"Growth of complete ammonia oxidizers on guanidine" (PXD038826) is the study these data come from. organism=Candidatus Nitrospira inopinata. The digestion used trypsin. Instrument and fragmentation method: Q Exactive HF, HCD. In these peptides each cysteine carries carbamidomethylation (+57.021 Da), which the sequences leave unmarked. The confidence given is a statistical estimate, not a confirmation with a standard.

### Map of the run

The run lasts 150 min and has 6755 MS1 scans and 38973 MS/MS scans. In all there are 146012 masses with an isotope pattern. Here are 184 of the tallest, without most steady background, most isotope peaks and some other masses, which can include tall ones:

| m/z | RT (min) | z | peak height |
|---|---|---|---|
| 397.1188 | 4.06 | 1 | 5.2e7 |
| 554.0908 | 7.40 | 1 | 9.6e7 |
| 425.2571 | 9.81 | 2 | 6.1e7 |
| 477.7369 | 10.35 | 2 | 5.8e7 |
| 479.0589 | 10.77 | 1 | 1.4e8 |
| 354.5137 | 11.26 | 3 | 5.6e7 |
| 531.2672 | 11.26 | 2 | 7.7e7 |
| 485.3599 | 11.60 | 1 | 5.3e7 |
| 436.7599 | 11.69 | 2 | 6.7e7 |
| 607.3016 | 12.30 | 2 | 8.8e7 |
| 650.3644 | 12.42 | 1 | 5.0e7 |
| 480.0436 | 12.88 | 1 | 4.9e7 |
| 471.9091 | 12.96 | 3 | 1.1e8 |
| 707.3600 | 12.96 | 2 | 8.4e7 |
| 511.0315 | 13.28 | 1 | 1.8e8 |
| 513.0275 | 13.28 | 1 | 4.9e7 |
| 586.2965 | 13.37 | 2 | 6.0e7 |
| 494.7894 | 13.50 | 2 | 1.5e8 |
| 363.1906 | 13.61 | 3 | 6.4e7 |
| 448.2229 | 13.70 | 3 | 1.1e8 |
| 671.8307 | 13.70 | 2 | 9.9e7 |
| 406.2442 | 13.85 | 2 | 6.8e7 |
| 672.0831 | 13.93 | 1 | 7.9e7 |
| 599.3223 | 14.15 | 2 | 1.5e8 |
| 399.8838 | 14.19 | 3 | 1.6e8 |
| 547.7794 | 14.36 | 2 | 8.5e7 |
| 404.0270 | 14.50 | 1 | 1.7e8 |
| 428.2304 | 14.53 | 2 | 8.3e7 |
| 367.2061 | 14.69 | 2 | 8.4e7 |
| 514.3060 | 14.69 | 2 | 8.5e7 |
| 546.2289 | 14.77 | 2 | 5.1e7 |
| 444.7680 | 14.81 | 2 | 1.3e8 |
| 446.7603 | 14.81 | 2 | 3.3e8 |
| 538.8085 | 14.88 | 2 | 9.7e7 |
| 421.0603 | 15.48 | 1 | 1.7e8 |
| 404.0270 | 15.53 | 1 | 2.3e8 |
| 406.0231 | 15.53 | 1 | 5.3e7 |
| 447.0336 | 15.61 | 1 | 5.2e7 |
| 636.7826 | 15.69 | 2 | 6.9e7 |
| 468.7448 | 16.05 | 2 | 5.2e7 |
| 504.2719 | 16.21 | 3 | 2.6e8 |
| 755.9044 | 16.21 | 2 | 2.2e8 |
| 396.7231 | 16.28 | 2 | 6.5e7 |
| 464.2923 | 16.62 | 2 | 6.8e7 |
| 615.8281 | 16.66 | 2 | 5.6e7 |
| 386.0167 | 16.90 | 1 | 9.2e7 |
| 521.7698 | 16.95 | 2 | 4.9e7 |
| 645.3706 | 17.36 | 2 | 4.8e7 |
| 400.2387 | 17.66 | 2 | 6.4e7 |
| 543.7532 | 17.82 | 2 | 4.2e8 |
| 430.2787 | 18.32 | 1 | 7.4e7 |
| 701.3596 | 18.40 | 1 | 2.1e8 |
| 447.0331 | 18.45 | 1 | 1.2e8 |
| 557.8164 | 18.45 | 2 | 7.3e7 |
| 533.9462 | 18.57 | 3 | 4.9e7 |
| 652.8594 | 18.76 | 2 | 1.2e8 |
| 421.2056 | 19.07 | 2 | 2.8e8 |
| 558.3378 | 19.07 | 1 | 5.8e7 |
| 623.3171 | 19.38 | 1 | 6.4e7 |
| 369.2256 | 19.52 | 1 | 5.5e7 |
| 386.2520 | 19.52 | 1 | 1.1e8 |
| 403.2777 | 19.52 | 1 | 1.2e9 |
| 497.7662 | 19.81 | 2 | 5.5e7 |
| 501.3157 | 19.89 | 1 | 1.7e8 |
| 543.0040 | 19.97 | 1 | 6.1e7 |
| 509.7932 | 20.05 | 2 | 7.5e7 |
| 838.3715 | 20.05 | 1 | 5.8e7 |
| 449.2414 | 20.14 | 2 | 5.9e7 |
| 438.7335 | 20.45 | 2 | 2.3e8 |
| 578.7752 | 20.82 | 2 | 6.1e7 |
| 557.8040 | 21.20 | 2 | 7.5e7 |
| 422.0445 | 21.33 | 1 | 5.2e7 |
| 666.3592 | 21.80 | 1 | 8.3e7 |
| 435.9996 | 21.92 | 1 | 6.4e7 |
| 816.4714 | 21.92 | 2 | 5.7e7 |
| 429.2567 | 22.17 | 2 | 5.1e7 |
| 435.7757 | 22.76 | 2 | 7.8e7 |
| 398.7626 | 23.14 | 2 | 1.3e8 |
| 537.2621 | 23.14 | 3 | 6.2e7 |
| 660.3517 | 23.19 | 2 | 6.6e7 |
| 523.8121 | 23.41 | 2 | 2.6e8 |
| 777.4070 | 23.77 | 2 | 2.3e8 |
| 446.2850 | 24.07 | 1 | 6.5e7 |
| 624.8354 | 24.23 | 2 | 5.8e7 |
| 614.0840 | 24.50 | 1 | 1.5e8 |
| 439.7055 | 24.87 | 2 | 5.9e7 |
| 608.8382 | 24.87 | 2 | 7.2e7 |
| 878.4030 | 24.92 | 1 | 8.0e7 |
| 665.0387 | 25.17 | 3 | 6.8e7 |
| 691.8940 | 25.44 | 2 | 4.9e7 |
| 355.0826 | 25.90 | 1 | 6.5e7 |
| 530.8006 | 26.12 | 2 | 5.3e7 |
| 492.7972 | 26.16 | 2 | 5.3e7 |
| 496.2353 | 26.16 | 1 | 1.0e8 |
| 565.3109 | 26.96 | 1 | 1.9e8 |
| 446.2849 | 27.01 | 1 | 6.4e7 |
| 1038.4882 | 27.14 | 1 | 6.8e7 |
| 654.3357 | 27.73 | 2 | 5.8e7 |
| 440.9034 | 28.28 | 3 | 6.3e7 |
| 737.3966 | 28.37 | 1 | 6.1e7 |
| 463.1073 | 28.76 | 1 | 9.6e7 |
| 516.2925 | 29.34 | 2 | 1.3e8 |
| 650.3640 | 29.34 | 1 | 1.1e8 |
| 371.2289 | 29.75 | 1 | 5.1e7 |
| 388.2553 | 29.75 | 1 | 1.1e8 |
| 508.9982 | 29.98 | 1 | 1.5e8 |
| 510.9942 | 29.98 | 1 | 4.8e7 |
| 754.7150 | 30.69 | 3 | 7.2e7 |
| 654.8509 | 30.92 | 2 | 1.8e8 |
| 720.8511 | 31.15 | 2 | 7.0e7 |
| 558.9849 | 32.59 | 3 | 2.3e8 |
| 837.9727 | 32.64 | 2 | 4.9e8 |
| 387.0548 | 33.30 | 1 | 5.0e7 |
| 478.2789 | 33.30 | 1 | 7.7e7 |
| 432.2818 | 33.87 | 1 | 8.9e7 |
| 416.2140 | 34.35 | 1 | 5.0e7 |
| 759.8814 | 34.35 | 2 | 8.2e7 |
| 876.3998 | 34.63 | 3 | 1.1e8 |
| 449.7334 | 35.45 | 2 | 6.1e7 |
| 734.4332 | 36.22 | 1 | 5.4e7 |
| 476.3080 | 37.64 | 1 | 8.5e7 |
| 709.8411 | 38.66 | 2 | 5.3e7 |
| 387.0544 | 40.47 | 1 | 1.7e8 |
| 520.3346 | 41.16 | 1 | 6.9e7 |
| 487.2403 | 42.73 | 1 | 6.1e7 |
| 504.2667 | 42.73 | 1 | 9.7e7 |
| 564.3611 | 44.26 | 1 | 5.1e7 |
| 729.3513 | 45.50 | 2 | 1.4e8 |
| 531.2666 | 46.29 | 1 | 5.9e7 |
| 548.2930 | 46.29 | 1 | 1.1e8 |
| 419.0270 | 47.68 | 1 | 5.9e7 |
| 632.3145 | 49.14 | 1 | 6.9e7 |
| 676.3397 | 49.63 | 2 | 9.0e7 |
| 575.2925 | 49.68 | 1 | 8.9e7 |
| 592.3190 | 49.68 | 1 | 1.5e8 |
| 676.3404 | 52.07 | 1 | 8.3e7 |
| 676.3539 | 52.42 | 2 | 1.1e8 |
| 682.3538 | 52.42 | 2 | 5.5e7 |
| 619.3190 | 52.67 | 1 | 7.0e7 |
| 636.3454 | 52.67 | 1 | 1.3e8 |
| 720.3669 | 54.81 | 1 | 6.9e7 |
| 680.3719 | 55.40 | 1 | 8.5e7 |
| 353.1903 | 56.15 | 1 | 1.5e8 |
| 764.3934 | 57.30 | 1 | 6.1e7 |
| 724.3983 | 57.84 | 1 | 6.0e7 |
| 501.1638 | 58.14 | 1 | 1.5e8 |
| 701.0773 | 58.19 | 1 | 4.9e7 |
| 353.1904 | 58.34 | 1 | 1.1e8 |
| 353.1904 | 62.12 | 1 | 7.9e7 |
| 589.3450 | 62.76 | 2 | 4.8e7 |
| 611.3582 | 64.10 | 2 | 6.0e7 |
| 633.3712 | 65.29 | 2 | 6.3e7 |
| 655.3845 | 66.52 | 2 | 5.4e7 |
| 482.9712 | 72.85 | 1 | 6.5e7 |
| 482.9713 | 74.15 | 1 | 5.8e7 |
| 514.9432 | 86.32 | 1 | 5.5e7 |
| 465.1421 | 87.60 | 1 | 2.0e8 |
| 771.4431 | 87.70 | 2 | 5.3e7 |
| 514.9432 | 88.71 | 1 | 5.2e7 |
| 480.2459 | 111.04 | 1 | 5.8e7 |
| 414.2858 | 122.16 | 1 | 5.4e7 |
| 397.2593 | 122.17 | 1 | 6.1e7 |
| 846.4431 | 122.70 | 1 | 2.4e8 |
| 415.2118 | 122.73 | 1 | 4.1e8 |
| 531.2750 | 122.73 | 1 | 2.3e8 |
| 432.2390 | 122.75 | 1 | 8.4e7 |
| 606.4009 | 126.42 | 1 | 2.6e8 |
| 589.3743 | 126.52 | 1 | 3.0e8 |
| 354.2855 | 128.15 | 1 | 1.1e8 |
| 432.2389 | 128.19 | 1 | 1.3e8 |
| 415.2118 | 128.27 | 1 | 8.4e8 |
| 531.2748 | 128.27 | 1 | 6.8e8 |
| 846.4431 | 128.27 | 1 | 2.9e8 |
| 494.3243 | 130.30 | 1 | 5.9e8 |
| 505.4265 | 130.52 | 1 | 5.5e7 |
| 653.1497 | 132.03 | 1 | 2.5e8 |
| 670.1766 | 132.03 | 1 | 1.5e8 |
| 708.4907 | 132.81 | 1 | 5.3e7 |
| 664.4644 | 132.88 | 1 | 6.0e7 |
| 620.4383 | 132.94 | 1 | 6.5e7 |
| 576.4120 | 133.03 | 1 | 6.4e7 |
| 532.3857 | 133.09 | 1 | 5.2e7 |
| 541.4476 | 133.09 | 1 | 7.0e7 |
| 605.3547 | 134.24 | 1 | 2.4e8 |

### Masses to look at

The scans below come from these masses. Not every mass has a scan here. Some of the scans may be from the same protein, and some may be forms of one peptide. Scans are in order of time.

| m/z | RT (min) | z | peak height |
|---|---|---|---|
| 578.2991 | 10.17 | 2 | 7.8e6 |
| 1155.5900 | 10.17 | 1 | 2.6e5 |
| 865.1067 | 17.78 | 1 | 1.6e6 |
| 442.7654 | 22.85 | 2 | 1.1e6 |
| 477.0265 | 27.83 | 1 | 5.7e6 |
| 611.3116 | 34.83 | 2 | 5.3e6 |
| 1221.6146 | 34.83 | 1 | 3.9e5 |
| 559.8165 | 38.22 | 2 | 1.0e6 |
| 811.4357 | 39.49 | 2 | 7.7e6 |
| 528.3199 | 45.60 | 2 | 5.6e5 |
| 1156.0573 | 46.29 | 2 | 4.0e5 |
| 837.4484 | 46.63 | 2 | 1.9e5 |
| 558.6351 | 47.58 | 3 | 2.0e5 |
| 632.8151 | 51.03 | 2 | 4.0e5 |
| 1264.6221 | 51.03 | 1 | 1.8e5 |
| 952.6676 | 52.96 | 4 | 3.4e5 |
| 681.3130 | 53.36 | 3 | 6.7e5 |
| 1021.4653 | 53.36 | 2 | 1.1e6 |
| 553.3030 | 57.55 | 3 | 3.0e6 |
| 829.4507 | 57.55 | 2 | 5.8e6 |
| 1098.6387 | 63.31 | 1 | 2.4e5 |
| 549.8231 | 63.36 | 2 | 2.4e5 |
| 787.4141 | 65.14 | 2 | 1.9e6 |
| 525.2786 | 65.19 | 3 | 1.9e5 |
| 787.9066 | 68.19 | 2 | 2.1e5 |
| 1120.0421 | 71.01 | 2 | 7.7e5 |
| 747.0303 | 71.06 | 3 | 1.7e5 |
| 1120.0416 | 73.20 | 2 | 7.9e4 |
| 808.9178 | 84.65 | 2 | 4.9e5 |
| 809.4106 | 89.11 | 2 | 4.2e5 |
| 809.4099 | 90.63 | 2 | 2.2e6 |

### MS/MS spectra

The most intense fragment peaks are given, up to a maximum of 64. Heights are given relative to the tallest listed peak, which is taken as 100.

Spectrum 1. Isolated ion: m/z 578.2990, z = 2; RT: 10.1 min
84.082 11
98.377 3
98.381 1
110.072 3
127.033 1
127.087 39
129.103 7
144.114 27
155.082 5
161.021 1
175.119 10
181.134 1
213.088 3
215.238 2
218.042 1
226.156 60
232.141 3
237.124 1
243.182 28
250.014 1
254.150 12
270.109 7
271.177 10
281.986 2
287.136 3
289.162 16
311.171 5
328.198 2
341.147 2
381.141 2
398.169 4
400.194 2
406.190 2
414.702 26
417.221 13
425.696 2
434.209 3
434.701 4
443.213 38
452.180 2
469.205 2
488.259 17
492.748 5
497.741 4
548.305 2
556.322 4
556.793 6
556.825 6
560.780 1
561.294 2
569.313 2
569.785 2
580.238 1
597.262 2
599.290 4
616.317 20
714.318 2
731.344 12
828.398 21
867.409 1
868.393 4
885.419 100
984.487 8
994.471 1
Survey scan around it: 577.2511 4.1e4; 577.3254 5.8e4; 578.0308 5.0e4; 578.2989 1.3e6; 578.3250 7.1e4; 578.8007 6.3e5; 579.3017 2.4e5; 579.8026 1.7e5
Peaks accounted for:
- y1, 175.12
- y2, 232.14
- y3, 289.16
- y4, 417.22
- y5, 488.26
- y6, 616.32
- y7, 731.34
- y8, 828.40
- y8++, 414.70
- y9, 885.42
- y9++, 443.21
- y10, 984.49
- y10++, 492.75
- b2, 271.18
- b3, 328.20
- y4-NH3, 400.19
- y6-NH3, 599.29
- y7-NH3, 714.32
- y8-NH3++, 406.19
- y9-H2O, 867.41
- y9-NH3, 868.39
- y9-H2O++, 434.21
- y9-NH3++, 434.70
- b2-NH3, 254.15
- b3-NH3, 311.17
- a1, 144.11
- a2, 243.18
- precursor-NH3++, 569.79
- int(GP-CO), 127.09
- int(GP), 155.08
- int(PD), 213.09
- int(GPD), 270.11
- int(PDQ), 341.15
- int(GPDQ), 398.17
- int(PDQAQG), 597.26
Suggested sequence: K[Carbamyl]VGPDQAQGGR
P(correct): 85%

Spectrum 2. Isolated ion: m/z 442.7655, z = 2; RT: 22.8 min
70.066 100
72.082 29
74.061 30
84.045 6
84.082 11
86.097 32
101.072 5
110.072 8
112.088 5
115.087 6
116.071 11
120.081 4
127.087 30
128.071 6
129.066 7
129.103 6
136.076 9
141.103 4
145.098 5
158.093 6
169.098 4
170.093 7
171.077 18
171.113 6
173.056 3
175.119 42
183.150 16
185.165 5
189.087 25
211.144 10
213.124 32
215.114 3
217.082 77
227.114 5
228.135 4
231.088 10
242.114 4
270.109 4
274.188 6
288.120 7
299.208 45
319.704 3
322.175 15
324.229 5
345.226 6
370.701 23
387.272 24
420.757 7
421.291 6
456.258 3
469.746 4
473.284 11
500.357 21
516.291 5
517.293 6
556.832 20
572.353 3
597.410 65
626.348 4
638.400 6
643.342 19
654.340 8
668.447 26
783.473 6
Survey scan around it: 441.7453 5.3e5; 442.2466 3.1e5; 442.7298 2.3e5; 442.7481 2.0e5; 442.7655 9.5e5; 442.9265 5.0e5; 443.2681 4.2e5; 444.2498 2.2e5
Peaks accounted for:
- y1, 175.12
- y2, 274.19
- y3, 387.27
- y4, 500.36
- y5, 597.41
- y5++, 299.21
- y6, 668.45
- y7, 783.47
- b2, 217.08
- b3, 288.12
- y1-NH3, 158.09
- b3-H2O, 270.11
- a1, 74.06
- a2, 189.09
- int(AP-CO), 141.10
- int(AP), 169.10
- int(PI-CO), 183.15
- int(PI), 211.14
- int(PIL), 324.23
- imm P, 70.07
- imm V, 72.08
- imm L/I, 86.10
- imm R-NH3, 112.09
Suggested sequence: TDAPILVR
P(correct): 99%

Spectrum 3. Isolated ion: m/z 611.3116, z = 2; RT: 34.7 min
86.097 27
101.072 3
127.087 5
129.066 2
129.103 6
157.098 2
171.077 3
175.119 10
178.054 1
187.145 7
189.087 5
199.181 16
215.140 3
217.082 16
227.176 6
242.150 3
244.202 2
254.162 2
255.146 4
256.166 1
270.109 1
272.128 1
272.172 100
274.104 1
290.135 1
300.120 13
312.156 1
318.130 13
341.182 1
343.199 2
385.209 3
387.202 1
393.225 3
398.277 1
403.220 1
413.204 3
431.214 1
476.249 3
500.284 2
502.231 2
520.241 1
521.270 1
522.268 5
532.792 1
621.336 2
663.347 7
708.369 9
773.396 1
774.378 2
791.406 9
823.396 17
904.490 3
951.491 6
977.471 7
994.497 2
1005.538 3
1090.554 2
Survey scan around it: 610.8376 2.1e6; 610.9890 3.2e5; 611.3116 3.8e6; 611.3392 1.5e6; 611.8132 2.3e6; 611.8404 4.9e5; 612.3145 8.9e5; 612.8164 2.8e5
Peaks accounted for:
- y1, 175.12
- y2, 272.17
- y3, 387.20
- y4, 500.28
- y5, 663.35
- y6, 791.41
- y7, 904.49
- y8, 1005.54
- b2, 217.08
- b3, 318.13
- b4, 431.21
- y2-H2O, 254.16
- y2-NH3, 255.15
- y6-H2O, 773.40
- y6-NH3, 774.38
- b3-H2O, 300.12
- b4-H2O, 413.20
- a2, 189.09
- a3, 290.14
- a4, 403.22
- int(TL-CO), 187.15
- int(TL), 215.14
- int(LQ), 242.15
- int(TLQ), 343.20
- int(QYLD), 520.24
- imm L/I, 86.10
- imm Q, 101.07
Suggested sequence: TDTLQYLDPR
P(correct): 99%

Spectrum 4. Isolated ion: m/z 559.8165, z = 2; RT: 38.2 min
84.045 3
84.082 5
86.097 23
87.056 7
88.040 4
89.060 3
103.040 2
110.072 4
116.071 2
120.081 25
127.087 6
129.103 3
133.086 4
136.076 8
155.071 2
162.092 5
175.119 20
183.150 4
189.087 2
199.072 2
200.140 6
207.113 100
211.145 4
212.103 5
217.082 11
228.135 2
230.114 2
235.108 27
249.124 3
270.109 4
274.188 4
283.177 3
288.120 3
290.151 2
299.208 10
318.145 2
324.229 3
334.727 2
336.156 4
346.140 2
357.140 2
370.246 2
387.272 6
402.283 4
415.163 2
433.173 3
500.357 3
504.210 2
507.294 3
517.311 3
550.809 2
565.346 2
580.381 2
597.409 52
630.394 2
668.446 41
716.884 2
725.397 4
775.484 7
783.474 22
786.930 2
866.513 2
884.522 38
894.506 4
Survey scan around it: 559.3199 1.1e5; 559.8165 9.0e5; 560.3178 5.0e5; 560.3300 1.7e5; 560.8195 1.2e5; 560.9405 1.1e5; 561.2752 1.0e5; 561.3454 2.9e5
Relative to scan 2, the neutral mass is about 234.10 Da heavier. The peaks in common include scan 2's y1, y2, y3, y4, y5, y5++, y6 and y7.
Peaks accounted for:
- y1, 175.12
- y2, 274.19
- y3, 387.27
- y4, 500.36
- y5, 597.41
- y5++, 299.21
- y6, 668.45
- y6++, 334.73
- y7, 783.47
- y8, 884.52
- b2, 235.11
- b3, 336.16
- y3-NH3, 370.25
- y5-NH3, 580.38
- y8-H2O, 866.51
- y9-H2O++, 507.29
- b3-H2O, 318.15
- b4-H2O, 433.17
- b5-H2O, 504.21
- a2, 207.11
- precursor-H2O++, 550.81
- int(PI-CO), 183.15
- int(TD-CO), 189.09
- int(TD-H2O), 199.07
- int(PI), 211.15
- int(TD), 217.08
- int(FT), 249.12
- int(TDA-H2O), 270.11
- int(TDA), 288.12
- int(PIL), 324.23
- imm L/I, 86.10
- imm D, 88.04
- imm F, 120.08
Suggested sequence: SFTDAPILVR
P(correct): 99%

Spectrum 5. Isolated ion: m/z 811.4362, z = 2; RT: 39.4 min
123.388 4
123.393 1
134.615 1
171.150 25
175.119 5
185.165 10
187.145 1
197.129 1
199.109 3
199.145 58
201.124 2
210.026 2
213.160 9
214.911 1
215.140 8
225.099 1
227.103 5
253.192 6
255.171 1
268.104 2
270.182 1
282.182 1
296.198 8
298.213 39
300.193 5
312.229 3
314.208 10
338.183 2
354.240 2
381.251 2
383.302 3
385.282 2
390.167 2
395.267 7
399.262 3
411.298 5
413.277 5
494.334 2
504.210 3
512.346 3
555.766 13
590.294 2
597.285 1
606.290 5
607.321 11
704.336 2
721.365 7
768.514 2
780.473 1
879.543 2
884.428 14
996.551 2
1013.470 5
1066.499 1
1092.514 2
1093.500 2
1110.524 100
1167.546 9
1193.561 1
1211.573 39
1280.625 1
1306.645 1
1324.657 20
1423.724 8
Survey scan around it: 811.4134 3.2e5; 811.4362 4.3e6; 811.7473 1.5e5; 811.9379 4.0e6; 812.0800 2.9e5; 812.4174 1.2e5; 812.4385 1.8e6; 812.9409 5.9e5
Peaks accounted for:
- y1, 175.12
- y2, 338.18
- y5, 607.32
- y6, 721.37
- y7, 884.43
- y8, 1013.47
- y9, 1110.52
- y9++, 555.77
- y10, 1211.57
- y10++, 606.29
- y11, 1324.66
- y12, 1423.72
- b2, 199.15
- b3, 298.21
- b4, 411.30
- b5, 512.35
- y5-NH3, 590.29
- y6-NH3, 704.34
- y9-H2O, 1092.51
- y9-NH3, 1093.50
- y10-H2O, 1193.56
- y10-H2O++, 597.29
- y11-H2O, 1306.65
- b5-H2O, 494.33
- a2, 171.15
- a4, 383.30
- int(VI-CO), 185.17
- int(IT-CO), 187.15
- int(IT-H2O), 197.13
- int(TP), 199.11
- int(VI), 213.16
- int(IT), 215.14
- int(PE), 227.10
- int(VIT-H2O), 296.20
- int(VVI), 312.23
- int(VIT), 314.21
- int(PEY), 390.17
- int(VVIT), 413.28
- int(PEYN), 504.21
Suggested sequence: VVVITPEYNPTAYR
P(correct): 99%

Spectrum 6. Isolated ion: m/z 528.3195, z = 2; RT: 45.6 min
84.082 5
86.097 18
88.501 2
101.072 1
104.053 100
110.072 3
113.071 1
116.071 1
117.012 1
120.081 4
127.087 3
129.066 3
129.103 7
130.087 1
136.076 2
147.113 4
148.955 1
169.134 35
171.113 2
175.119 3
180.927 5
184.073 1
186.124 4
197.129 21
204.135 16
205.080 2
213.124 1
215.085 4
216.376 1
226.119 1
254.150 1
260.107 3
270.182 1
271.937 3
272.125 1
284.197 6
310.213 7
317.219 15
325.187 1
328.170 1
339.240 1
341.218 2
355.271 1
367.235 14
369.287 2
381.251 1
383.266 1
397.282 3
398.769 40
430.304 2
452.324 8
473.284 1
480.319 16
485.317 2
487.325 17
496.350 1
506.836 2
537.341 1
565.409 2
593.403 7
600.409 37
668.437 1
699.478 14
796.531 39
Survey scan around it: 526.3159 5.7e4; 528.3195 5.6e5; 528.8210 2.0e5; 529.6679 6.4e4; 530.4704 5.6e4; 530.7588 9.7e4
Peaks accounted for:
- y1, 147.11
- y2, 204.14
- y3, 317.22
- y4, 430.30
- y5, 487.33
- y6, 600.41
- y7, 699.48
- y8, 796.53
- y8++, 398.77
- b2, 129.07
- b3, 260.11
- y1-H2O, 129.10
- y1-NH3, 130.09
- y2-H2O, 186.12
- a2, 101.07
- int(PV-CO), 169.13
- int(LG), 171.11
- int(PV), 197.13
- int(VLG), 270.18
- int(LGI), 284.20
- int(PVL), 310.21
- int(MPV), 328.17
- int(GIIG), 341.22
- int(PVLG), 367.24
- int(VLGI), 383.27
- int(LGII), 397.28
- int(PVLGI), 480.32
- int(PVLGII), 593.40
- imm K-NH3, 84.08
- imm L/I, 86.10
- imm M, 104.05
Suggested sequence: AGMPVLGIIGK
P(correct): 99%

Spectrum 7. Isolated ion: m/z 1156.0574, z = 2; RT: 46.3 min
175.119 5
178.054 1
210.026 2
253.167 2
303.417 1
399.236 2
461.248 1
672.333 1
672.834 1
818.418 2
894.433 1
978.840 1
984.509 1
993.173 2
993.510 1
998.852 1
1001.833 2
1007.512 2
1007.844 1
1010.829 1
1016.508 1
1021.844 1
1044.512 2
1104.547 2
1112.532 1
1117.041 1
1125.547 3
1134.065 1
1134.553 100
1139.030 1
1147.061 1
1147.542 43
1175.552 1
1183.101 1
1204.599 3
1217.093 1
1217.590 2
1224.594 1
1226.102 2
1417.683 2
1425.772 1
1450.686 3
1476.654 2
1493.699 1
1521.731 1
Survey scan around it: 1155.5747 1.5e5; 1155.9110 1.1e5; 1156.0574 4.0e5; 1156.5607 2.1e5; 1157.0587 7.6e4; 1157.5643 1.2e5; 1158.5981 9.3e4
Peaks accounted for:
- y1, 175.12
- y5, 461.25
- y8, 894.43
- y13, 1493.70
- b3, 399.24
- b7, 818.42
- b9, 1044.51
- b10, 1175.55
- b12, 1417.68
- b2-NH3, 253.17
- precursor-H2O++, 1147.06
- precursor-NH3++, 1147.54
Suggested sequence: LREQGYAPEMIEMMK[Carbamyl]GAGTR
P(correct): 40%

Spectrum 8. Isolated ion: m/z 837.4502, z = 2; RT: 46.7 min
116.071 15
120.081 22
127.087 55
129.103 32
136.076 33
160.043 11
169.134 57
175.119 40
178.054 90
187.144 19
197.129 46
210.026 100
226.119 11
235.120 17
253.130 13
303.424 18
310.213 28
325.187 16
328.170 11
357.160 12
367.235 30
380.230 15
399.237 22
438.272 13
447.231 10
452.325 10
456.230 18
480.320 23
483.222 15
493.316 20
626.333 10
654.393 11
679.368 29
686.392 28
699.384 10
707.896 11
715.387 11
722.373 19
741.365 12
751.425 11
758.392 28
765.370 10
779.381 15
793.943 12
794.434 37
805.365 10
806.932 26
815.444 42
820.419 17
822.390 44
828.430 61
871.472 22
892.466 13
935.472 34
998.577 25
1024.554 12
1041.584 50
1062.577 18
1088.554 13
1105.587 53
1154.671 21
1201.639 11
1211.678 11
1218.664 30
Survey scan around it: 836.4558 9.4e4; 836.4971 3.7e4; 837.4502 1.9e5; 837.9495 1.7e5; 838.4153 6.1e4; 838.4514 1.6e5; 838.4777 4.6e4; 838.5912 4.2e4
Relative to scan 6, this peptide measures about 618.26 Da heavier. Shifted by that mass: scan 6's y1 to 765.37 (y6 here), y2 to 822.39 (y7 here), y3 to 935.47 (y8 here), y5 to 1105.59 (y10 here), y6 to 1218.66 (y11 here).
Peaks accounted for:
- y1, 175.12
- y4, 447.23
- y6, 765.37
- y7, 822.39
- y8, 935.47
- y10, 1105.59
- y11, 1218.66
- y13++, 707.90
- b4, 357.16
- b5, 456.23
- b7, 626.33
- y7-CH4SO, 758.39
- y7-NH3, 805.37
- y8-CH4SO, 871.47
- y10-CH4SO, 1041.58
- y10-NH3, 1088.55
- y11-CH4SO, 1154.67
- y11-NH3, 1201.64
- y13-NH3++, 699.38
- int(PVL), 310.21
- int(MPV), 328.17
- int(PVLG), 367.24
- int(PVLGI), 480.32
Suggested sequence: AGMPVLGIIGK[Carbamyl]M[Oxidation]GNTR
P(correct): 90%

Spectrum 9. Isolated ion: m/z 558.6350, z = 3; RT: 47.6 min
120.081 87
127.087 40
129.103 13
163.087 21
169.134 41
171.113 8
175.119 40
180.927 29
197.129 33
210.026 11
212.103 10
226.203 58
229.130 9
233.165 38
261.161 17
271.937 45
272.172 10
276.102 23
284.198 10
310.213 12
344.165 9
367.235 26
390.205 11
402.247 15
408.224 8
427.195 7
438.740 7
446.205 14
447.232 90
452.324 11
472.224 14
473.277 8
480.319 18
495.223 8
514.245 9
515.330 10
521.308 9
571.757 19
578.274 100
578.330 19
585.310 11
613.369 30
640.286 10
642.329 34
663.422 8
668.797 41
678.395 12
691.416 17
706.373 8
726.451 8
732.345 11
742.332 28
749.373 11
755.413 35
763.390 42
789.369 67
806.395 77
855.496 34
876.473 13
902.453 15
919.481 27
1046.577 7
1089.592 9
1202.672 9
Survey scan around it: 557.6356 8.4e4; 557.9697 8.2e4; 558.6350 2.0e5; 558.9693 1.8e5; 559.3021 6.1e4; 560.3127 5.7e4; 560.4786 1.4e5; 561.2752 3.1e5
Peaks accounted for:
- y1, 175.12
- y4, 447.23
- y5, 578.27
- y6, 749.37
- y7, 806.40
- y8, 919.48
- y10, 1089.59
- y11, 1202.67
- b3, 276.10
- b5, 472.22
- b6, 585.31
- b7, 642.33
- b8, 755.41
- y6-NH3, 732.35
- y7-NH3, 789.37
- y8-NH3, 902.45
- b3-CH4SO, 212.10
- b5-CH4SO, 408.22
- b6-CH4SO, 521.31
- b7-CH4SO, 578.33
- b8-CH4SO, 691.42
- int(LGI), 284.20
- int(PVL), 310.21
- int(M[Oxidation]PV), 344.17
- int(PVLG), 367.24
- int(PVLGI), 480.32
Suggested sequence: AGM[Oxidation]PVLGIIGK[Carbamyl]MGNTR
P(correct): 90%

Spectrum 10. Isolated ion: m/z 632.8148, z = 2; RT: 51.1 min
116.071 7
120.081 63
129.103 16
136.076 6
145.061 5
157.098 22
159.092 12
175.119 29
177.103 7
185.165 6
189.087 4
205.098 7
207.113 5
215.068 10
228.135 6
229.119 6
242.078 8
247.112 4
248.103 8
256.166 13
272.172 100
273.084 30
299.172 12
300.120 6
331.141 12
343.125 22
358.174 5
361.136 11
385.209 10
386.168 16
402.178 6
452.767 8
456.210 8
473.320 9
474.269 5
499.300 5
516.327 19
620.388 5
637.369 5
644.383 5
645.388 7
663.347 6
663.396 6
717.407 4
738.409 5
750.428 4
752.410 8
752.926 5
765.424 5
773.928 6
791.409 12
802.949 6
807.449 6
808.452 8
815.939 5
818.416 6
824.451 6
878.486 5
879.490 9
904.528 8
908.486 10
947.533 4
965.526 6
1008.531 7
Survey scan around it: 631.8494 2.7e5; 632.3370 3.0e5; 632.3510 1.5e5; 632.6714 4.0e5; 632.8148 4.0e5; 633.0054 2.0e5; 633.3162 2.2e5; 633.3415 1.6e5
Relative to scan 3, the neutral mass is about 43.01 Da heavier. The peaks in common include scan 3's y1, y2, y5 and y6. Moved by the same mass: that scan's b3 to 361.14.
Peaks accounted for:
- y1, 175.12
- y2, 272.17
- y5, 663.35
- y6, 791.41
- b1, 145.06
- b3, 361.14
- b2-H2O, 242.08
- b3-H2O, 343.13
- b4-H2O, 456.21
- imm Y, 136.08
Suggested sequence: [Carbamyl]-TDTLQYLDPR
P(correct): 90%

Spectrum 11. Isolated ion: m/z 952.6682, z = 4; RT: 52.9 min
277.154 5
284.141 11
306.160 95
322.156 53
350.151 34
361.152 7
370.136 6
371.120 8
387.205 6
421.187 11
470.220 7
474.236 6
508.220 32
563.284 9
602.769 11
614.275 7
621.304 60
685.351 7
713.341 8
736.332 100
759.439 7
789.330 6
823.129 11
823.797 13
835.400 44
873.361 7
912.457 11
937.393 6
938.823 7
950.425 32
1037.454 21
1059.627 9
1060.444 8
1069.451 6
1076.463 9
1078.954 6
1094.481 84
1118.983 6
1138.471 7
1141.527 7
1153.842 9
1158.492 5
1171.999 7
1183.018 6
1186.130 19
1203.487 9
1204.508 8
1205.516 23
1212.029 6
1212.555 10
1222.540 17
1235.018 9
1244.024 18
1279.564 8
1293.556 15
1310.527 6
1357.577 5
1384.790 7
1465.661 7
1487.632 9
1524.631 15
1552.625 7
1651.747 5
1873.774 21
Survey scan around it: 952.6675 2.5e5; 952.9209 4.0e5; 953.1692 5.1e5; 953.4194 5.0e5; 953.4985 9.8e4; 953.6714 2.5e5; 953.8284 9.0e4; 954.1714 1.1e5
Peaks accounted for:
- y2, 306.16
- y3, 421.19
- y4, 508.22
- y5, 621.30
- y6, 736.33
- y7, 835.40
- y8, 950.43
- y9, 1037.45
- y10, 1094.48
- y11, 1222.54
- y14, 1465.66
- y15, 1651.75
- b2, 350.15
- b8, 1138.47
- b10, 1310.53
- b12, 1552.63
- b15, 1873.77
- b15++, 937.39
- b17++, 1078.95
- b18++, 1172.00
- b20++, 1244.02
- b21++, 1293.56
- b22++, 1357.58
- y10-H2O, 1076.46
- y11-NH3, 1205.52
- y11-H2O++, 602.77
- b20-H2O++, 1235.02
- a2, 322.16
- a12, 1524.63
- int(PW), 284.14
- int(PWW), 470.22
- int(PWWSG), 614.28
- int(PWWSGV), 713.34
Suggested sequence: YWSNYTWHGDQNPAH[Oxidation]PWWSGVQGSDVDLSDMR
P(correct): 40%
Other contenders: YWSNYTWHGDQNP[Oxidation]AHPWWSGVQGSDVDLSDMR, 35%
These differ only in where the modification sits.

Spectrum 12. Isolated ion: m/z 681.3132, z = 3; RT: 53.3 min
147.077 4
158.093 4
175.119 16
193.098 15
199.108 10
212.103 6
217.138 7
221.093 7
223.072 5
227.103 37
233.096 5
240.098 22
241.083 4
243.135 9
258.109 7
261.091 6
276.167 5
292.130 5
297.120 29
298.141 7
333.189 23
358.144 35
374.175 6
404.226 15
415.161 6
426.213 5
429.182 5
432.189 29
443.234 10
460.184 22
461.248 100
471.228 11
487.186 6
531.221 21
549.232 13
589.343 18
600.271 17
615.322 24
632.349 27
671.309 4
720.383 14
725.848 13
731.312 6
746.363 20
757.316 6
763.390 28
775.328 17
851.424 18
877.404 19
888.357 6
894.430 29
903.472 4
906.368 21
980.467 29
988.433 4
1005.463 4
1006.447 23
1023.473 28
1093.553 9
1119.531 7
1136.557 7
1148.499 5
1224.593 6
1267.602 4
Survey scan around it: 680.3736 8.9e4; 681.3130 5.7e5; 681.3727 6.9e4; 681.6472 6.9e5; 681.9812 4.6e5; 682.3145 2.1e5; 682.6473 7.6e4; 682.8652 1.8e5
Peaks accounted for:
- y1, 175.12
- y2, 276.17
- y3, 333.19
- y4, 404.23
- y5, 461.25
- y6, 632.35
- y7, 763.39
- y8, 894.43
- y9, 1023.47
- y10, 1136.56
- y11, 1267.60
- b2, 258.11
- b5, 549.23
- b7, 775.33
- b8, 906.37
- b10, 1148.50
- y1-NH3, 158.09
- y5-H2O, 443.23
- y6-NH3, 615.32
- y7-NH3, 746.36
- y8-NH3, 877.40
- y9-H2O, 1005.46
- y9-NH3, 1006.45
- y10-NH3, 1119.53
- b2-H2O, 240.10
- b2-NH3, 241.08
- b3-H2O, 297.12
- b4-H2O, 460.18
- b5-H2O, 531.22
- b7-H2O, 757.32
- b8-H2O, 888.36
- int(GY-CO), 193.10
- int(PE-CO), 199.11
- int(GY), 221.09
- int(PE), 227.10
- int(EM-CO), 233.10
- int(IE), 243.14
- int(EM), 261.09
- int(GYA), 292.13
- int(APE), 298.14
- int(PEM), 358.14
- int(EMI), 374.18
- int(APEM), 429.18
- int(PEMI), 471.23
- int(PEMIE), 600.27
- int(PEMIEM), 731.31
Suggested sequence: EQGYAPEMIEMMK[Carbamyl]GAGTR
P(correct): 90%

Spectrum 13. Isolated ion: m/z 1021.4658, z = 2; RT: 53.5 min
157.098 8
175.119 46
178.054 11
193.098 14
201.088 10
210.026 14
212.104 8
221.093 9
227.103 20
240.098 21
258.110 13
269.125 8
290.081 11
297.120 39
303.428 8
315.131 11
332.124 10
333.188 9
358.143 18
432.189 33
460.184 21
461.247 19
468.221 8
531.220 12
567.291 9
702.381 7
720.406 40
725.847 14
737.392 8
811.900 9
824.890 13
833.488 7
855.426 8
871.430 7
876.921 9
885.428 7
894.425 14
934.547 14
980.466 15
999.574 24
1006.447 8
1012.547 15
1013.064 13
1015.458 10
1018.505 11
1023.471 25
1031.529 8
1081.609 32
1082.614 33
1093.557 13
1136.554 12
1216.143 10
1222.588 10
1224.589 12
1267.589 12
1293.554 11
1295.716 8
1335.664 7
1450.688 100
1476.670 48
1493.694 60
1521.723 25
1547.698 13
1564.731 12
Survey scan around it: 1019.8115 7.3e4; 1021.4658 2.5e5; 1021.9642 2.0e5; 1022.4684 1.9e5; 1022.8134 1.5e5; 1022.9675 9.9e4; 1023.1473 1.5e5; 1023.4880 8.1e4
The same neutral mass as scan 12, at another charge and at about the same time. Shared peaks include scan 12's b2, y1, y3, y5, y8, y9, y10 and y11.
Peaks accounted for:
- y1, 175.12
- y3, 333.19
- y5, 461.25
- y8, 894.43
- y9, 1023.47
- y10, 1136.55
- y11, 1267.59
- y13, 1493.69
- y14, 1564.73
- b2, 258.11
- b3, 315.13
- y9-NH3, 1006.45
- y13-NH3, 1476.67
- y14-NH3, 1547.70
- b2-H2O, 240.10
- b3-H2O, 297.12
- b4-H2O, 460.18
- b5-H2O, 531.22
- int(PEM), 358.14
Suggested sequence: EQGYAPEMIEMMK[Carbamyl]GAGTR
P(correct): 80%

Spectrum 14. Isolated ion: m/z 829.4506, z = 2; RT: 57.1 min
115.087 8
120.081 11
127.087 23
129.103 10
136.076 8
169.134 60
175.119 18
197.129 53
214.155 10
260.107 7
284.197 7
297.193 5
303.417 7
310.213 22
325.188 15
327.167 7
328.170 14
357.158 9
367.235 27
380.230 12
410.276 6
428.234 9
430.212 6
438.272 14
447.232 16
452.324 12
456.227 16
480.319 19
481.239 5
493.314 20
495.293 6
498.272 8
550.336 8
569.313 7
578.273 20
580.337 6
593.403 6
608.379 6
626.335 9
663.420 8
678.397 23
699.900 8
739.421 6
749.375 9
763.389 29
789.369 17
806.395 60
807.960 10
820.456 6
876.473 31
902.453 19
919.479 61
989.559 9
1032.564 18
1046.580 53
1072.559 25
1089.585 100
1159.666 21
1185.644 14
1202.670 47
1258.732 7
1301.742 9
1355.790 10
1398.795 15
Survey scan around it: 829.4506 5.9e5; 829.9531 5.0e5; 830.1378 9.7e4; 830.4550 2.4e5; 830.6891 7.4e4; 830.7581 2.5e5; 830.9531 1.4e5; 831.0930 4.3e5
Compared with scan 9, the neutral mass is about 16.00 Da lighter. Recurring here: that scan's y1, y4, y5, y6, y7, y8, y10 and y11. Shifted by that mass: that scan's b3 to 260.11, b5 to 456.23, b6 to 569.31, b7 to 626.34, b8 to 739.42.
Peaks accounted for:
- y1, 175.12
- y4, 447.23
- y5, 578.27
- y6, 749.38
- y7, 806.40
- y8, 919.48
- y9, 1032.56
- y10, 1089.59
- y11, 1202.67
- y12, 1301.74
- y13, 1398.80
- y13++, 699.90
- b3, 260.11
- b4, 357.16
- b5, 456.23
- b6, 569.31
- b7, 626.34
- b8, 739.42
- y7-NH3, 789.37
- y8-NH3, 902.45
- y10-NH3, 1072.56
- y11-NH3, 1185.64
- a5, 428.23
- int(PV-CO), 169.13
- int(PV), 197.13
- int(LGI), 284.20
- int(PVL), 310.21
- int(MPV), 328.17
- int(PVLG), 367.24
- int(PVLGI), 480.32
- int(PVLGII), 593.40
Suggested sequence: AGMPVLGIIGK[Carbamyl]MGNTR
P(correct): 90%

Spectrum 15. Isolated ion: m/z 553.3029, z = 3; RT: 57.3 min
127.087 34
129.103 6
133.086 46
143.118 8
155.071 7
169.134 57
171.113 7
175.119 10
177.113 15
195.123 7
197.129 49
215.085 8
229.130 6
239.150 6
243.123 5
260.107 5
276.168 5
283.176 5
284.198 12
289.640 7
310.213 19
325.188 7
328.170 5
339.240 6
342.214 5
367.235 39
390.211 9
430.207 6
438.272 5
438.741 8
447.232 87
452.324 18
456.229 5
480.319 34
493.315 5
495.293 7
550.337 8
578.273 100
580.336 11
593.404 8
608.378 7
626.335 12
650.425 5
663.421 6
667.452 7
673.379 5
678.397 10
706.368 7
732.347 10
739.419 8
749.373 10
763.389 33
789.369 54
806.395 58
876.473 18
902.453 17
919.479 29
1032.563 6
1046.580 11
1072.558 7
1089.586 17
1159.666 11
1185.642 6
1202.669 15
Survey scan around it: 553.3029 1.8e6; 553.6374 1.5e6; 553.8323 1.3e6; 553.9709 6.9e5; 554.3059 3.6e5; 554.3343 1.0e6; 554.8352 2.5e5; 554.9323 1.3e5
The same neutral mass as scan 14, at another charge and at about the same time. Recurring here: that scan's y4, y5, y6, y7, y8, y9, y10 and y11.
Peaks accounted for:
- y1, 175.12
- y2, 276.17
- y3, 390.21
- y4, 447.23
- y5, 578.27
- y5++, 289.64
- y6, 749.37
- y7, 806.40
- y8, 919.48
- y9, 1032.56
- y10, 1089.59
- y11, 1202.67
- b3, 260.11
- b5, 456.23
- b7, 626.34
- b8, 739.42
- y4-NH3, 430.21
- y6-NH3, 732.35
- y7-NH3, 789.37
- y8-NH3, 902.45
- y10-NH3, 1072.56
- y11-NH3, 1185.64
- int(LG-CO), 143.12
- int(PV-CO), 169.13
- int(LG), 171.11
- int(PV), 197.13
- int(GK[Carbamyl]), 229.13
- int(LGI), 284.20
- int(PVL), 310.21
- int(MPV), 328.17
- int(IGK[Carbamyl]), 342.21
- int(PVLG), 367.24
- int(PVLGI), 480.32
- int(PVLGII), 593.40
Suggested sequence: AGMPVLGIIGK[Carbamyl]MGNTR
P(correct): 90%

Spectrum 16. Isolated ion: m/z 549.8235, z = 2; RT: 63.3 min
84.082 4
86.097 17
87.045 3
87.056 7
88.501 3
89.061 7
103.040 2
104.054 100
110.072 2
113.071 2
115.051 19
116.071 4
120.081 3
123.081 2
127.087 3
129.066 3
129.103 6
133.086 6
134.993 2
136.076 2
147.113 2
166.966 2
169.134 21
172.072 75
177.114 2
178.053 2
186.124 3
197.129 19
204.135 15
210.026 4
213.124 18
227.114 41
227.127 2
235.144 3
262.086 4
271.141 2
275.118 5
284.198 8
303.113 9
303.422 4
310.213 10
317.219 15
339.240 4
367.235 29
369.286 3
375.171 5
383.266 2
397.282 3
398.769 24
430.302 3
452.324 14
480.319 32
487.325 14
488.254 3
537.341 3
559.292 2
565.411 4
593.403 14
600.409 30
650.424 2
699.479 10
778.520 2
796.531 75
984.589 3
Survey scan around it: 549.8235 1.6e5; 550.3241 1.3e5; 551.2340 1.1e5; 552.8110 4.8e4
Relative to scan 6, this peptide measures about 43.01 Da heavier. Recurring here: scan 6's y2, y3, y4, y5, y6, y7, y8 and y8++. Shifted by that mass: scan 6's b2 to 172.07, b3 to 303.11.
Peaks accounted for:
- y1, 147.11
- y2, 204.14
- y3, 317.22
- y4, 430.30
- y5, 487.33
- y6, 600.41
- y7, 699.48
- y8, 796.53
- y8++, 398.77
- y10, 984.59
- b1, 115.05
- b2, 172.07
- b3, 303.11
- y1-H2O, 129.10
- y2-H2O, 186.12
- a1, 87.06
- a3, 275.12
- int(PV-CO), 169.13
- int(PV), 197.13
- int(LGI), 284.20
- int(PVL), 310.21
- int(PVLG), 367.24
- int(VLGI), 383.27
- int(LGII), 397.28
- int(PVLGI), 480.32
- int(PVLGII), 593.40
- imm K-NH3, 84.08
- imm L/I, 86.10
- imm M, 104.05
Suggested sequence: [Carbamyl]-AGMPVLGIIGK
P(correct): 85%

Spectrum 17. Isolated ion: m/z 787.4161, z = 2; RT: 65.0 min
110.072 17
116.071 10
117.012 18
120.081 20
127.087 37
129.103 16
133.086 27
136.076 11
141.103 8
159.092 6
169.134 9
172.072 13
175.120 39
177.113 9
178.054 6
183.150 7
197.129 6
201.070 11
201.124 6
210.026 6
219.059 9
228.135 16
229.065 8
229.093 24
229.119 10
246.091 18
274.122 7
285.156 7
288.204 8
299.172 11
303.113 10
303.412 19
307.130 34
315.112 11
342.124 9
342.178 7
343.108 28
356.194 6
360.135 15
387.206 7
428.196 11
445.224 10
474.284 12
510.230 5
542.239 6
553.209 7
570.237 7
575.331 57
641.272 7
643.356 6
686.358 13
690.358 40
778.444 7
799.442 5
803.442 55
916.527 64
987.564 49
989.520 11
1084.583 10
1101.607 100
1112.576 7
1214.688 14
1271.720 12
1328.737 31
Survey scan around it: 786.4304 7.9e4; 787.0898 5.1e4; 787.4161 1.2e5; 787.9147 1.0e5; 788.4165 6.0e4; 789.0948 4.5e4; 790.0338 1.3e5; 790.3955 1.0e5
Peaks accounted for:
- y1, 175.12
- y2, 288.20
- y3, 474.28
- y4, 575.33
- y5, 690.36
- y6, 803.44
- y7, 916.53
- y8, 987.56
- y9, 1101.61
- y10, 1214.69
- y11, 1271.72
- y12, 1328.74
- b2, 246.09
- b3, 303.11
- b4, 360.14
- y9-NH3, 1084.58
- b2-NH3, 229.07
- b4-H2O, 342.12
- b4-NH3, 343.11
- b6-NH3, 570.24
- b7-NH3, 641.27
- int(NG), 172.07
- int(LD-CO), 201.12
- int(IN), 228.14
- int(NGG), 229.09
- int(LD), 229.12
- int(GIN), 285.16
- int(INA), 299.17
- int(NGGI), 342.18
- int(GINA), 356.19
- imm W, 159.09
Suggested sequence: MNGGINALLDTWIR
P(correct): 99%

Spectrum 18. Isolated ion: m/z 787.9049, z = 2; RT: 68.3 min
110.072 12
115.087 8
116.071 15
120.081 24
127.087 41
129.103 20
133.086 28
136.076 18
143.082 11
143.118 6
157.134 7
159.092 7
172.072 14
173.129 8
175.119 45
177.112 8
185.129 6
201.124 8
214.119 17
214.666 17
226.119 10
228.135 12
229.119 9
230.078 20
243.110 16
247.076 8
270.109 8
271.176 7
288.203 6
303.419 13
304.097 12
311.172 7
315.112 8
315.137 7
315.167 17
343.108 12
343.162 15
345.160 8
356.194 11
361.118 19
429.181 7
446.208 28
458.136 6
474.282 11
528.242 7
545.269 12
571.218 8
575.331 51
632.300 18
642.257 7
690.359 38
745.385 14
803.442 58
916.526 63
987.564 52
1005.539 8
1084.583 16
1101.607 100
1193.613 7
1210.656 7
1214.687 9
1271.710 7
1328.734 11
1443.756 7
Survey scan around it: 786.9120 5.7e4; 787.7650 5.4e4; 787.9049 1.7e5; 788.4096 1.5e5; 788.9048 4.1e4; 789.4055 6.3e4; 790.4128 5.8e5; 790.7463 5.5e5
Relative to scan 17, the neutral mass is about 0.98 Da heavier. Shared peaks include scan 17's y5, y6, y7, y8, y9, y10, y11 and y12. Shifted by that mass: scan 17's b2 to 247.08, b3 to 304.10, b4 to 361.12.
Peaks accounted for:
- y1, 175.12
- y2, 288.20
- y3, 474.28
- y4, 575.33
- y5, 690.36
- y6, 803.44
- y7, 916.53
- y8, 987.56
- y9, 1101.61
- y10, 1214.69
- y11, 1271.71
- y12, 1328.73
- y13, 1443.76
- b2, 247.08
- b3, 304.10
- b4, 361.12
- y2-NH3, 271.18
- y9-NH3, 1084.58
- b4-H2O, 343.11
- b6-NH3, 571.22
- b7-NH3, 642.26
- int(AL-CO), 157.13
- int(AL), 185.13
- int(LD-CO), 201.12
- int(IN), 228.14
- int(LD), 229.12
- int(N[Deamidated]GG), 230.08
- int(N[Deamidated]GGI), 343.16
- int(GINA), 356.19
- imm W, 159.09
Suggested sequence: MN[Deamidated]GGINALLDTWIR
P(correct): 99%

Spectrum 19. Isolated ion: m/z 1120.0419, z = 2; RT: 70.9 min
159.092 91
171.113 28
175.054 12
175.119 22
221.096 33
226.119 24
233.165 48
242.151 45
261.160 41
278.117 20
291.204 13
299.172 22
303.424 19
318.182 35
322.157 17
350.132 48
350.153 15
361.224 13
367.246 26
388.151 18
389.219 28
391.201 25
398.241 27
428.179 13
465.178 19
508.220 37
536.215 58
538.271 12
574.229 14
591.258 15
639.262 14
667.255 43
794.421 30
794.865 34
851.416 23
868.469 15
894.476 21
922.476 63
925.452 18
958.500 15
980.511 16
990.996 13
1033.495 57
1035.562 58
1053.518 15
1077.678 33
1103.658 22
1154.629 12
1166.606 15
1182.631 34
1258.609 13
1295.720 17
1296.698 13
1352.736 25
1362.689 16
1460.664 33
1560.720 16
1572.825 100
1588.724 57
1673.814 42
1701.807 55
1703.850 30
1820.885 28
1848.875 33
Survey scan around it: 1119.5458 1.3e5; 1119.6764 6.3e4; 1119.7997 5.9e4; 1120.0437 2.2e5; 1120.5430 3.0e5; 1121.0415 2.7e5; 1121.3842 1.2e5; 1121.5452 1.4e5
Peaks accounted for:
- y2, 221.10
- y3, 278.12
- y4, 391.20
- y5, 538.27
- y13, 1362.69
- y15, 1572.83
- y16, 1703.85
- b3, 350.13
- b4, 536.22
- b5, 667.26
- b8, 1033.50
- b10, 1258.61
- b12, 1460.66
- b14, 1588.72
- b14++, 794.87
- b15, 1701.81
- b16, 1848.88
- a4, 508.22
- a5, 639.26
- a14, 1560.72
- a15, 1673.81
- a16, 1820.89
- int(LG), 171.11
- int(PQ), 226.12
- int(LF-CO), 233.17
- int(GAL), 242.15
- int(LF), 261.16
- int(FLG), 318.18
- int(YW-CO), 322.16
- int(YW), 350.15
- int(PLR), 367.25
- int(GALF), 389.22
- int(PQSD), 428.18
- int(DYW), 465.18
- imm W, 159.09
Suggested sequence: ADYWMPLRPQSDGALFLGAM
P(correct): 99%

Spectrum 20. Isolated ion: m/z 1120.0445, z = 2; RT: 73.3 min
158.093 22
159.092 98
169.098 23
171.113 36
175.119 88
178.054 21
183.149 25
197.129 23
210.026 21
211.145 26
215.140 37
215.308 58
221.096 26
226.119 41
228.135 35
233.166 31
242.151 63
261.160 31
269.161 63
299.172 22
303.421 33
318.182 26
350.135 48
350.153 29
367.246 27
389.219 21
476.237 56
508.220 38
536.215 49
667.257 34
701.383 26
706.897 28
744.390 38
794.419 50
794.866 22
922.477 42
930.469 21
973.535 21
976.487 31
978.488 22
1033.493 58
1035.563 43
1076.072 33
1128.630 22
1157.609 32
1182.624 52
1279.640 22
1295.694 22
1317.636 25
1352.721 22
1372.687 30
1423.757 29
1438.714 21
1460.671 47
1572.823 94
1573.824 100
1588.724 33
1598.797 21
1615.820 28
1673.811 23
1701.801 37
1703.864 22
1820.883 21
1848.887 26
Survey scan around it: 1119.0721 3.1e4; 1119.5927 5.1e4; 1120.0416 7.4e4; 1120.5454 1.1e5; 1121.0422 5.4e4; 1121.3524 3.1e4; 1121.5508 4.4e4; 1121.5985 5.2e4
The same precursor as scan 19, but 2 min later. Recurring here: scan 19's b12, b14, b14++, b15, b16, y2, y15 and y16.
Peaks accounted for:
- y2, 221.10
- y15, 1572.82
- y16, 1703.86
- b3, 350.14
- b4, 536.22
- b5, 667.26
- b8, 1033.49
- b12, 1460.67
- b14, 1588.72
- b14++, 794.87
- b15, 1701.80
- b16, 1848.89
- a4, 508.22
- a15, 1673.81
- a16, 1820.88
- int(GAL), 242.15
- int(FLG), 318.18
- int(PLR), 367.25
- int(GALF), 389.22
- imm W, 159.09
- y15 iso1, 1573.82
Suggested sequence: ADYWMPLRPQSDGALFLGAM
P(correct): 90%

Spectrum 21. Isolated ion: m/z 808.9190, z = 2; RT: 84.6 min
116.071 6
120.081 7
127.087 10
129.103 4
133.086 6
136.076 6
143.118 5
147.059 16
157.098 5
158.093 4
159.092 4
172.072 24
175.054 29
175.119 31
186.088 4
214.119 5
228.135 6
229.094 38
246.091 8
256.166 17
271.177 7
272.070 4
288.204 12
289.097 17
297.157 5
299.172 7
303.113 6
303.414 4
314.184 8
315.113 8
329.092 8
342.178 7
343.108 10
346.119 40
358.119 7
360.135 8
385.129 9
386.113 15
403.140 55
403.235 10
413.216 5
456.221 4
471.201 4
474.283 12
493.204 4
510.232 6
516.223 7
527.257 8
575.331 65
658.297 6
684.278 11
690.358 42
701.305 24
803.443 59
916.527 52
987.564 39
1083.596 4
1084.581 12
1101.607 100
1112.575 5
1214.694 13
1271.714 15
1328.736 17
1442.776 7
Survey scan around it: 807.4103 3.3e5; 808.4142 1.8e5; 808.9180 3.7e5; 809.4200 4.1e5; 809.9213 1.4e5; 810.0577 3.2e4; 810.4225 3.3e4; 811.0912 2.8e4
Relative to scan 17, the neutral mass is about 43.01 Da heavier. Shared peaks include scan 17's y5, y6, y7, y8, y9, y10, y11 and y12. Shifted by that mass: scan 17's b2 to 289.10, b3 to 346.12, b4 to 403.14.
Peaks accounted for:
- y1, 175.12
- y2, 288.20
- y3, 474.28
- y4, 575.33
- y5, 690.36
- y6, 803.44
- y7, 916.53
- y8, 987.56
- y9, 1101.61
- y10, 1214.69
- y11, 1271.71
- y12, 1328.74
- y13, 1442.78
- b1, 175.05
- b2, 289.10
- b3, 346.12
- b4, 403.14
- b5, 516.22
- b7, 701.31
- y1-NH3, 158.09
- y2-NH3, 271.18
- y9-H2O, 1083.60
- y9-NH3, 1084.58
- b2-NH3, 272.07
- b3-NH3, 329.09
- b4-H2O, 385.13
- b4-NH3, 386.11
- b7-NH3, 684.28
- a1, 147.06
- int(NG), 172.07
- int(NA), 186.09
- int(IN), 228.14
- int(NGG), 229.09
- int(INA), 299.17
- int(NGGI), 342.18
- imm W, 159.09
Suggested sequence: [Carbamyl]-MNGGINALLDTWIR
P(correct): 85%

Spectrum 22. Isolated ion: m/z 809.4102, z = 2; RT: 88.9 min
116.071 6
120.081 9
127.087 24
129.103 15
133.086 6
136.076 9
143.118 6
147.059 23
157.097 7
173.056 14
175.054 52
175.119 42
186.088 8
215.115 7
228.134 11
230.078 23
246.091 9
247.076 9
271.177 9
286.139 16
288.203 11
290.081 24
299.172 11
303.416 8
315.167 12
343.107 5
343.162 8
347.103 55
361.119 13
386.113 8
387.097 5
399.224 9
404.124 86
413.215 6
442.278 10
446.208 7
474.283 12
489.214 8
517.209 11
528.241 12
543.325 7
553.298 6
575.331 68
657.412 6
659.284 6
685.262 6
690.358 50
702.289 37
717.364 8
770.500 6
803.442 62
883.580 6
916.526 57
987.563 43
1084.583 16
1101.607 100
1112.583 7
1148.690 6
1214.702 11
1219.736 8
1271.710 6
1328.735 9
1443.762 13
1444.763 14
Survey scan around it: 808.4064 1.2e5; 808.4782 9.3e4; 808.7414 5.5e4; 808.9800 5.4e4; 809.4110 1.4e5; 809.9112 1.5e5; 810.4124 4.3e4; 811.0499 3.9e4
Compared with scan 17, this peptide measures about 43.99 Da heavier. The peaks in common include that scan's y5, y6, y7, y8, y9, y10, y11 and y12. Shifted by that mass: scan 17's b2 to 290.08, b3 to 347.10, b4 to 404.12.
Peaks accounted for:
- y1, 175.12
- y2, 288.20
- y3, 474.28
- y4, 575.33
- y5, 690.36
- y6, 803.44
- y7, 916.53
- y8, 987.56
- y9, 1101.61
- y10, 1214.70
- y11, 1271.71
- y12, 1328.74
- b2, 290.08
- b3, 347.10
- b4, 404.12
- b5, 517.21
- b7, 702.29
- y2-NH3, 271.18
- y9-NH3, 1084.58
- b4-H2O, 386.11
- b4-NH3, 387.10
- b7-NH3, 685.26
- a5, 489.21
- int(NA), 186.09
- int(IN), 228.13
- int(INA), 299.17
Suggested sequence: [Formyl]-M[Oxidation]NGGINALLDTWIR
P(correct): 85%

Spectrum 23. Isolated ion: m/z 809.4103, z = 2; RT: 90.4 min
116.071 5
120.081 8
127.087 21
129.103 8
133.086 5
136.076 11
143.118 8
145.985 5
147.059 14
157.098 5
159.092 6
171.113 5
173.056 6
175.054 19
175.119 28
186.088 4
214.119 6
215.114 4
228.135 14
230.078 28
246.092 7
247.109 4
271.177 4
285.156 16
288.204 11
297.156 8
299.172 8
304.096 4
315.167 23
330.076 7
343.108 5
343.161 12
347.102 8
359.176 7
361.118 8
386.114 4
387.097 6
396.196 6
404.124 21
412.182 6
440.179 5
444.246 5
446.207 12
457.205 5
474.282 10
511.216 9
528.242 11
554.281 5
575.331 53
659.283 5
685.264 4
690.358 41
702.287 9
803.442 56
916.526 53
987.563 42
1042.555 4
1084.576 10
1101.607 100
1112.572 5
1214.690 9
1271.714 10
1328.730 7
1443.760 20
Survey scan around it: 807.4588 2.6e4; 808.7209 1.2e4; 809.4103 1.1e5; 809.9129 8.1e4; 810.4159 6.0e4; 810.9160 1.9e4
The same precursor as scan 22. Shared peaks include scan 22's y5, y6, y7, y8, y9, y10, y11 and y12.
Peaks accounted for:
- y1, 175.12
- y2, 288.20
- y3, 474.28
- y4, 575.33
- y5, 690.36
- y6, 803.44
- y7, 916.53
- y8, 987.56
- y9, 1101.61
- y10, 1214.69
- y11, 1271.71
- y12, 1328.73
- b3, 347.10
- b4, 404.12
- b7, 702.29
- y2-NH3, 271.18
- y9-NH3, 1084.58
- b3-NH3, 330.08
- b4-H2O, 386.11
- b4-NH3, 387.10
- b7-NH3, 685.26
- int(GI-CO), 143.12
- int(GI), 171.11
- int(NA), 186.09
- int(IN), 228.14
- int(GIN), 285.16
- int(INA), 299.17
- imm W, 159.09
Suggested sequence: [Formyl]-M[Oxidation]NGGINALLDTWIR
P(correct): 80%

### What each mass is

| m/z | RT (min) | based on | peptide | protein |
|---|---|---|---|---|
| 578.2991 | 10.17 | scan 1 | K[Carbamyl]VGPDQAQGGR | nxrA |
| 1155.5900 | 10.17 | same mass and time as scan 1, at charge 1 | K[Carbamyl]VGPDQAQGGR | nxrA |
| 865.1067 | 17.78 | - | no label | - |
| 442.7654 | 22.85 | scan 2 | TDAPILVR | nxrA |
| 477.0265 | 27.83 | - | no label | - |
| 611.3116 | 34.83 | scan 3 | TDTLQYLDPR | nxrA |
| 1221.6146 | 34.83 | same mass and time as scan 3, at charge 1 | TDTLQYLDPR | nxrA |
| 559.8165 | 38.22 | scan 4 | SFTDAPILVR | nxrA |
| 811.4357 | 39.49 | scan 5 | VVVITPEYNPTAYR | nxrA |
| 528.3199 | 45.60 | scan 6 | AGMPVLGIIGK | nxrA |
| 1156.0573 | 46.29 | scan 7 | LREQGYAPEMIEMMK[Carbamyl]GAGTR (only a guess) | nxrA, if the peptide is right |
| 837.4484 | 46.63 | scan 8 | AGMPVLGIIGK[Carbamyl]M[Oxidation]GNTR | nxrA |
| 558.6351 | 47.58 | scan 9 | AGM[Oxidation]PVLGIIGK[Carbamyl]MGNTR | nxrA |
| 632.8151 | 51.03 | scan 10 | [Carbamyl]-TDTLQYLDPR | nxrA |
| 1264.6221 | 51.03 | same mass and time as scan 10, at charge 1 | [Carbamyl]-TDTLQYLDPR | nxrA |
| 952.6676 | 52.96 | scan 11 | YWSNYTWHGDQNPAH[Oxidation]PWWSGVQGSDVDLSDMR (only a guess) | nxrA, if the peptide is right |
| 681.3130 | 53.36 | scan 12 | EQGYAPEMIEMMK[Carbamyl]GAGTR | nxrA |
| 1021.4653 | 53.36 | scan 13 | EQGYAPEMIEMMK[Carbamyl]GAGTR (uncertain) | nxrA, if the peptide is right |
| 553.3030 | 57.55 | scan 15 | AGMPVLGIIGK[Carbamyl]MGNTR | nxrA |
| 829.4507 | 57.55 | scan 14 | AGMPVLGIIGK[Carbamyl]MGNTR | nxrA |
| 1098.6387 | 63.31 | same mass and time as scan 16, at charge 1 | [Carbamyl]-AGMPVLGIIGK | nxrA |
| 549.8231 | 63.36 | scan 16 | [Carbamyl]-AGMPVLGIIGK | nxrA |
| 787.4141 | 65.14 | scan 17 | MNGGINALLDTWIR | nxrA |
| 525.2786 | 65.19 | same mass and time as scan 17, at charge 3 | MNGGINALLDTWIR | nxrA |
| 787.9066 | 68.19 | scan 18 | MN[Deamidated]GGINALLDTWIR | nxrA |
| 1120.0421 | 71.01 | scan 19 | ADYWMPLRPQSDGALFLGAM | nxrA |
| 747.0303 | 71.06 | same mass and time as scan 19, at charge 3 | ADYWMPLRPQSDGALFLGAM | nxrA |
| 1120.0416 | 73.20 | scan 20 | ADYWMPLRPQSDGALFLGAM | nxrA |
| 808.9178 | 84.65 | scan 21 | [Carbamyl]-MNGGINALLDTWIR | nxrA |
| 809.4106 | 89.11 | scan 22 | [Formyl]-M[Oxidation]NGGINALLDTWIR | nxrA |
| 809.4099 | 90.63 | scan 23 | [Formyl]-M[Oxidation]NGGINALLDTWIR (uncertain) | nxrA, if the peptide is right |

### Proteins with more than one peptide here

- Scans 1, 2, 3, 4, 5, 6, 8, 9, 10, 12, 14, 15, 16, 17, 18, 19, 20, 21 and 22: 10 peptides of Nitrite oxidoreductase, alpha subunit (nxrA, A0A0S4KRS1, Candidatus Nitrospira). These scans cover residues 203-220, 226-266, 331-364 and 380-399 of its 1145 residues. Scans 7, 11, 13 and 23 may belong here too.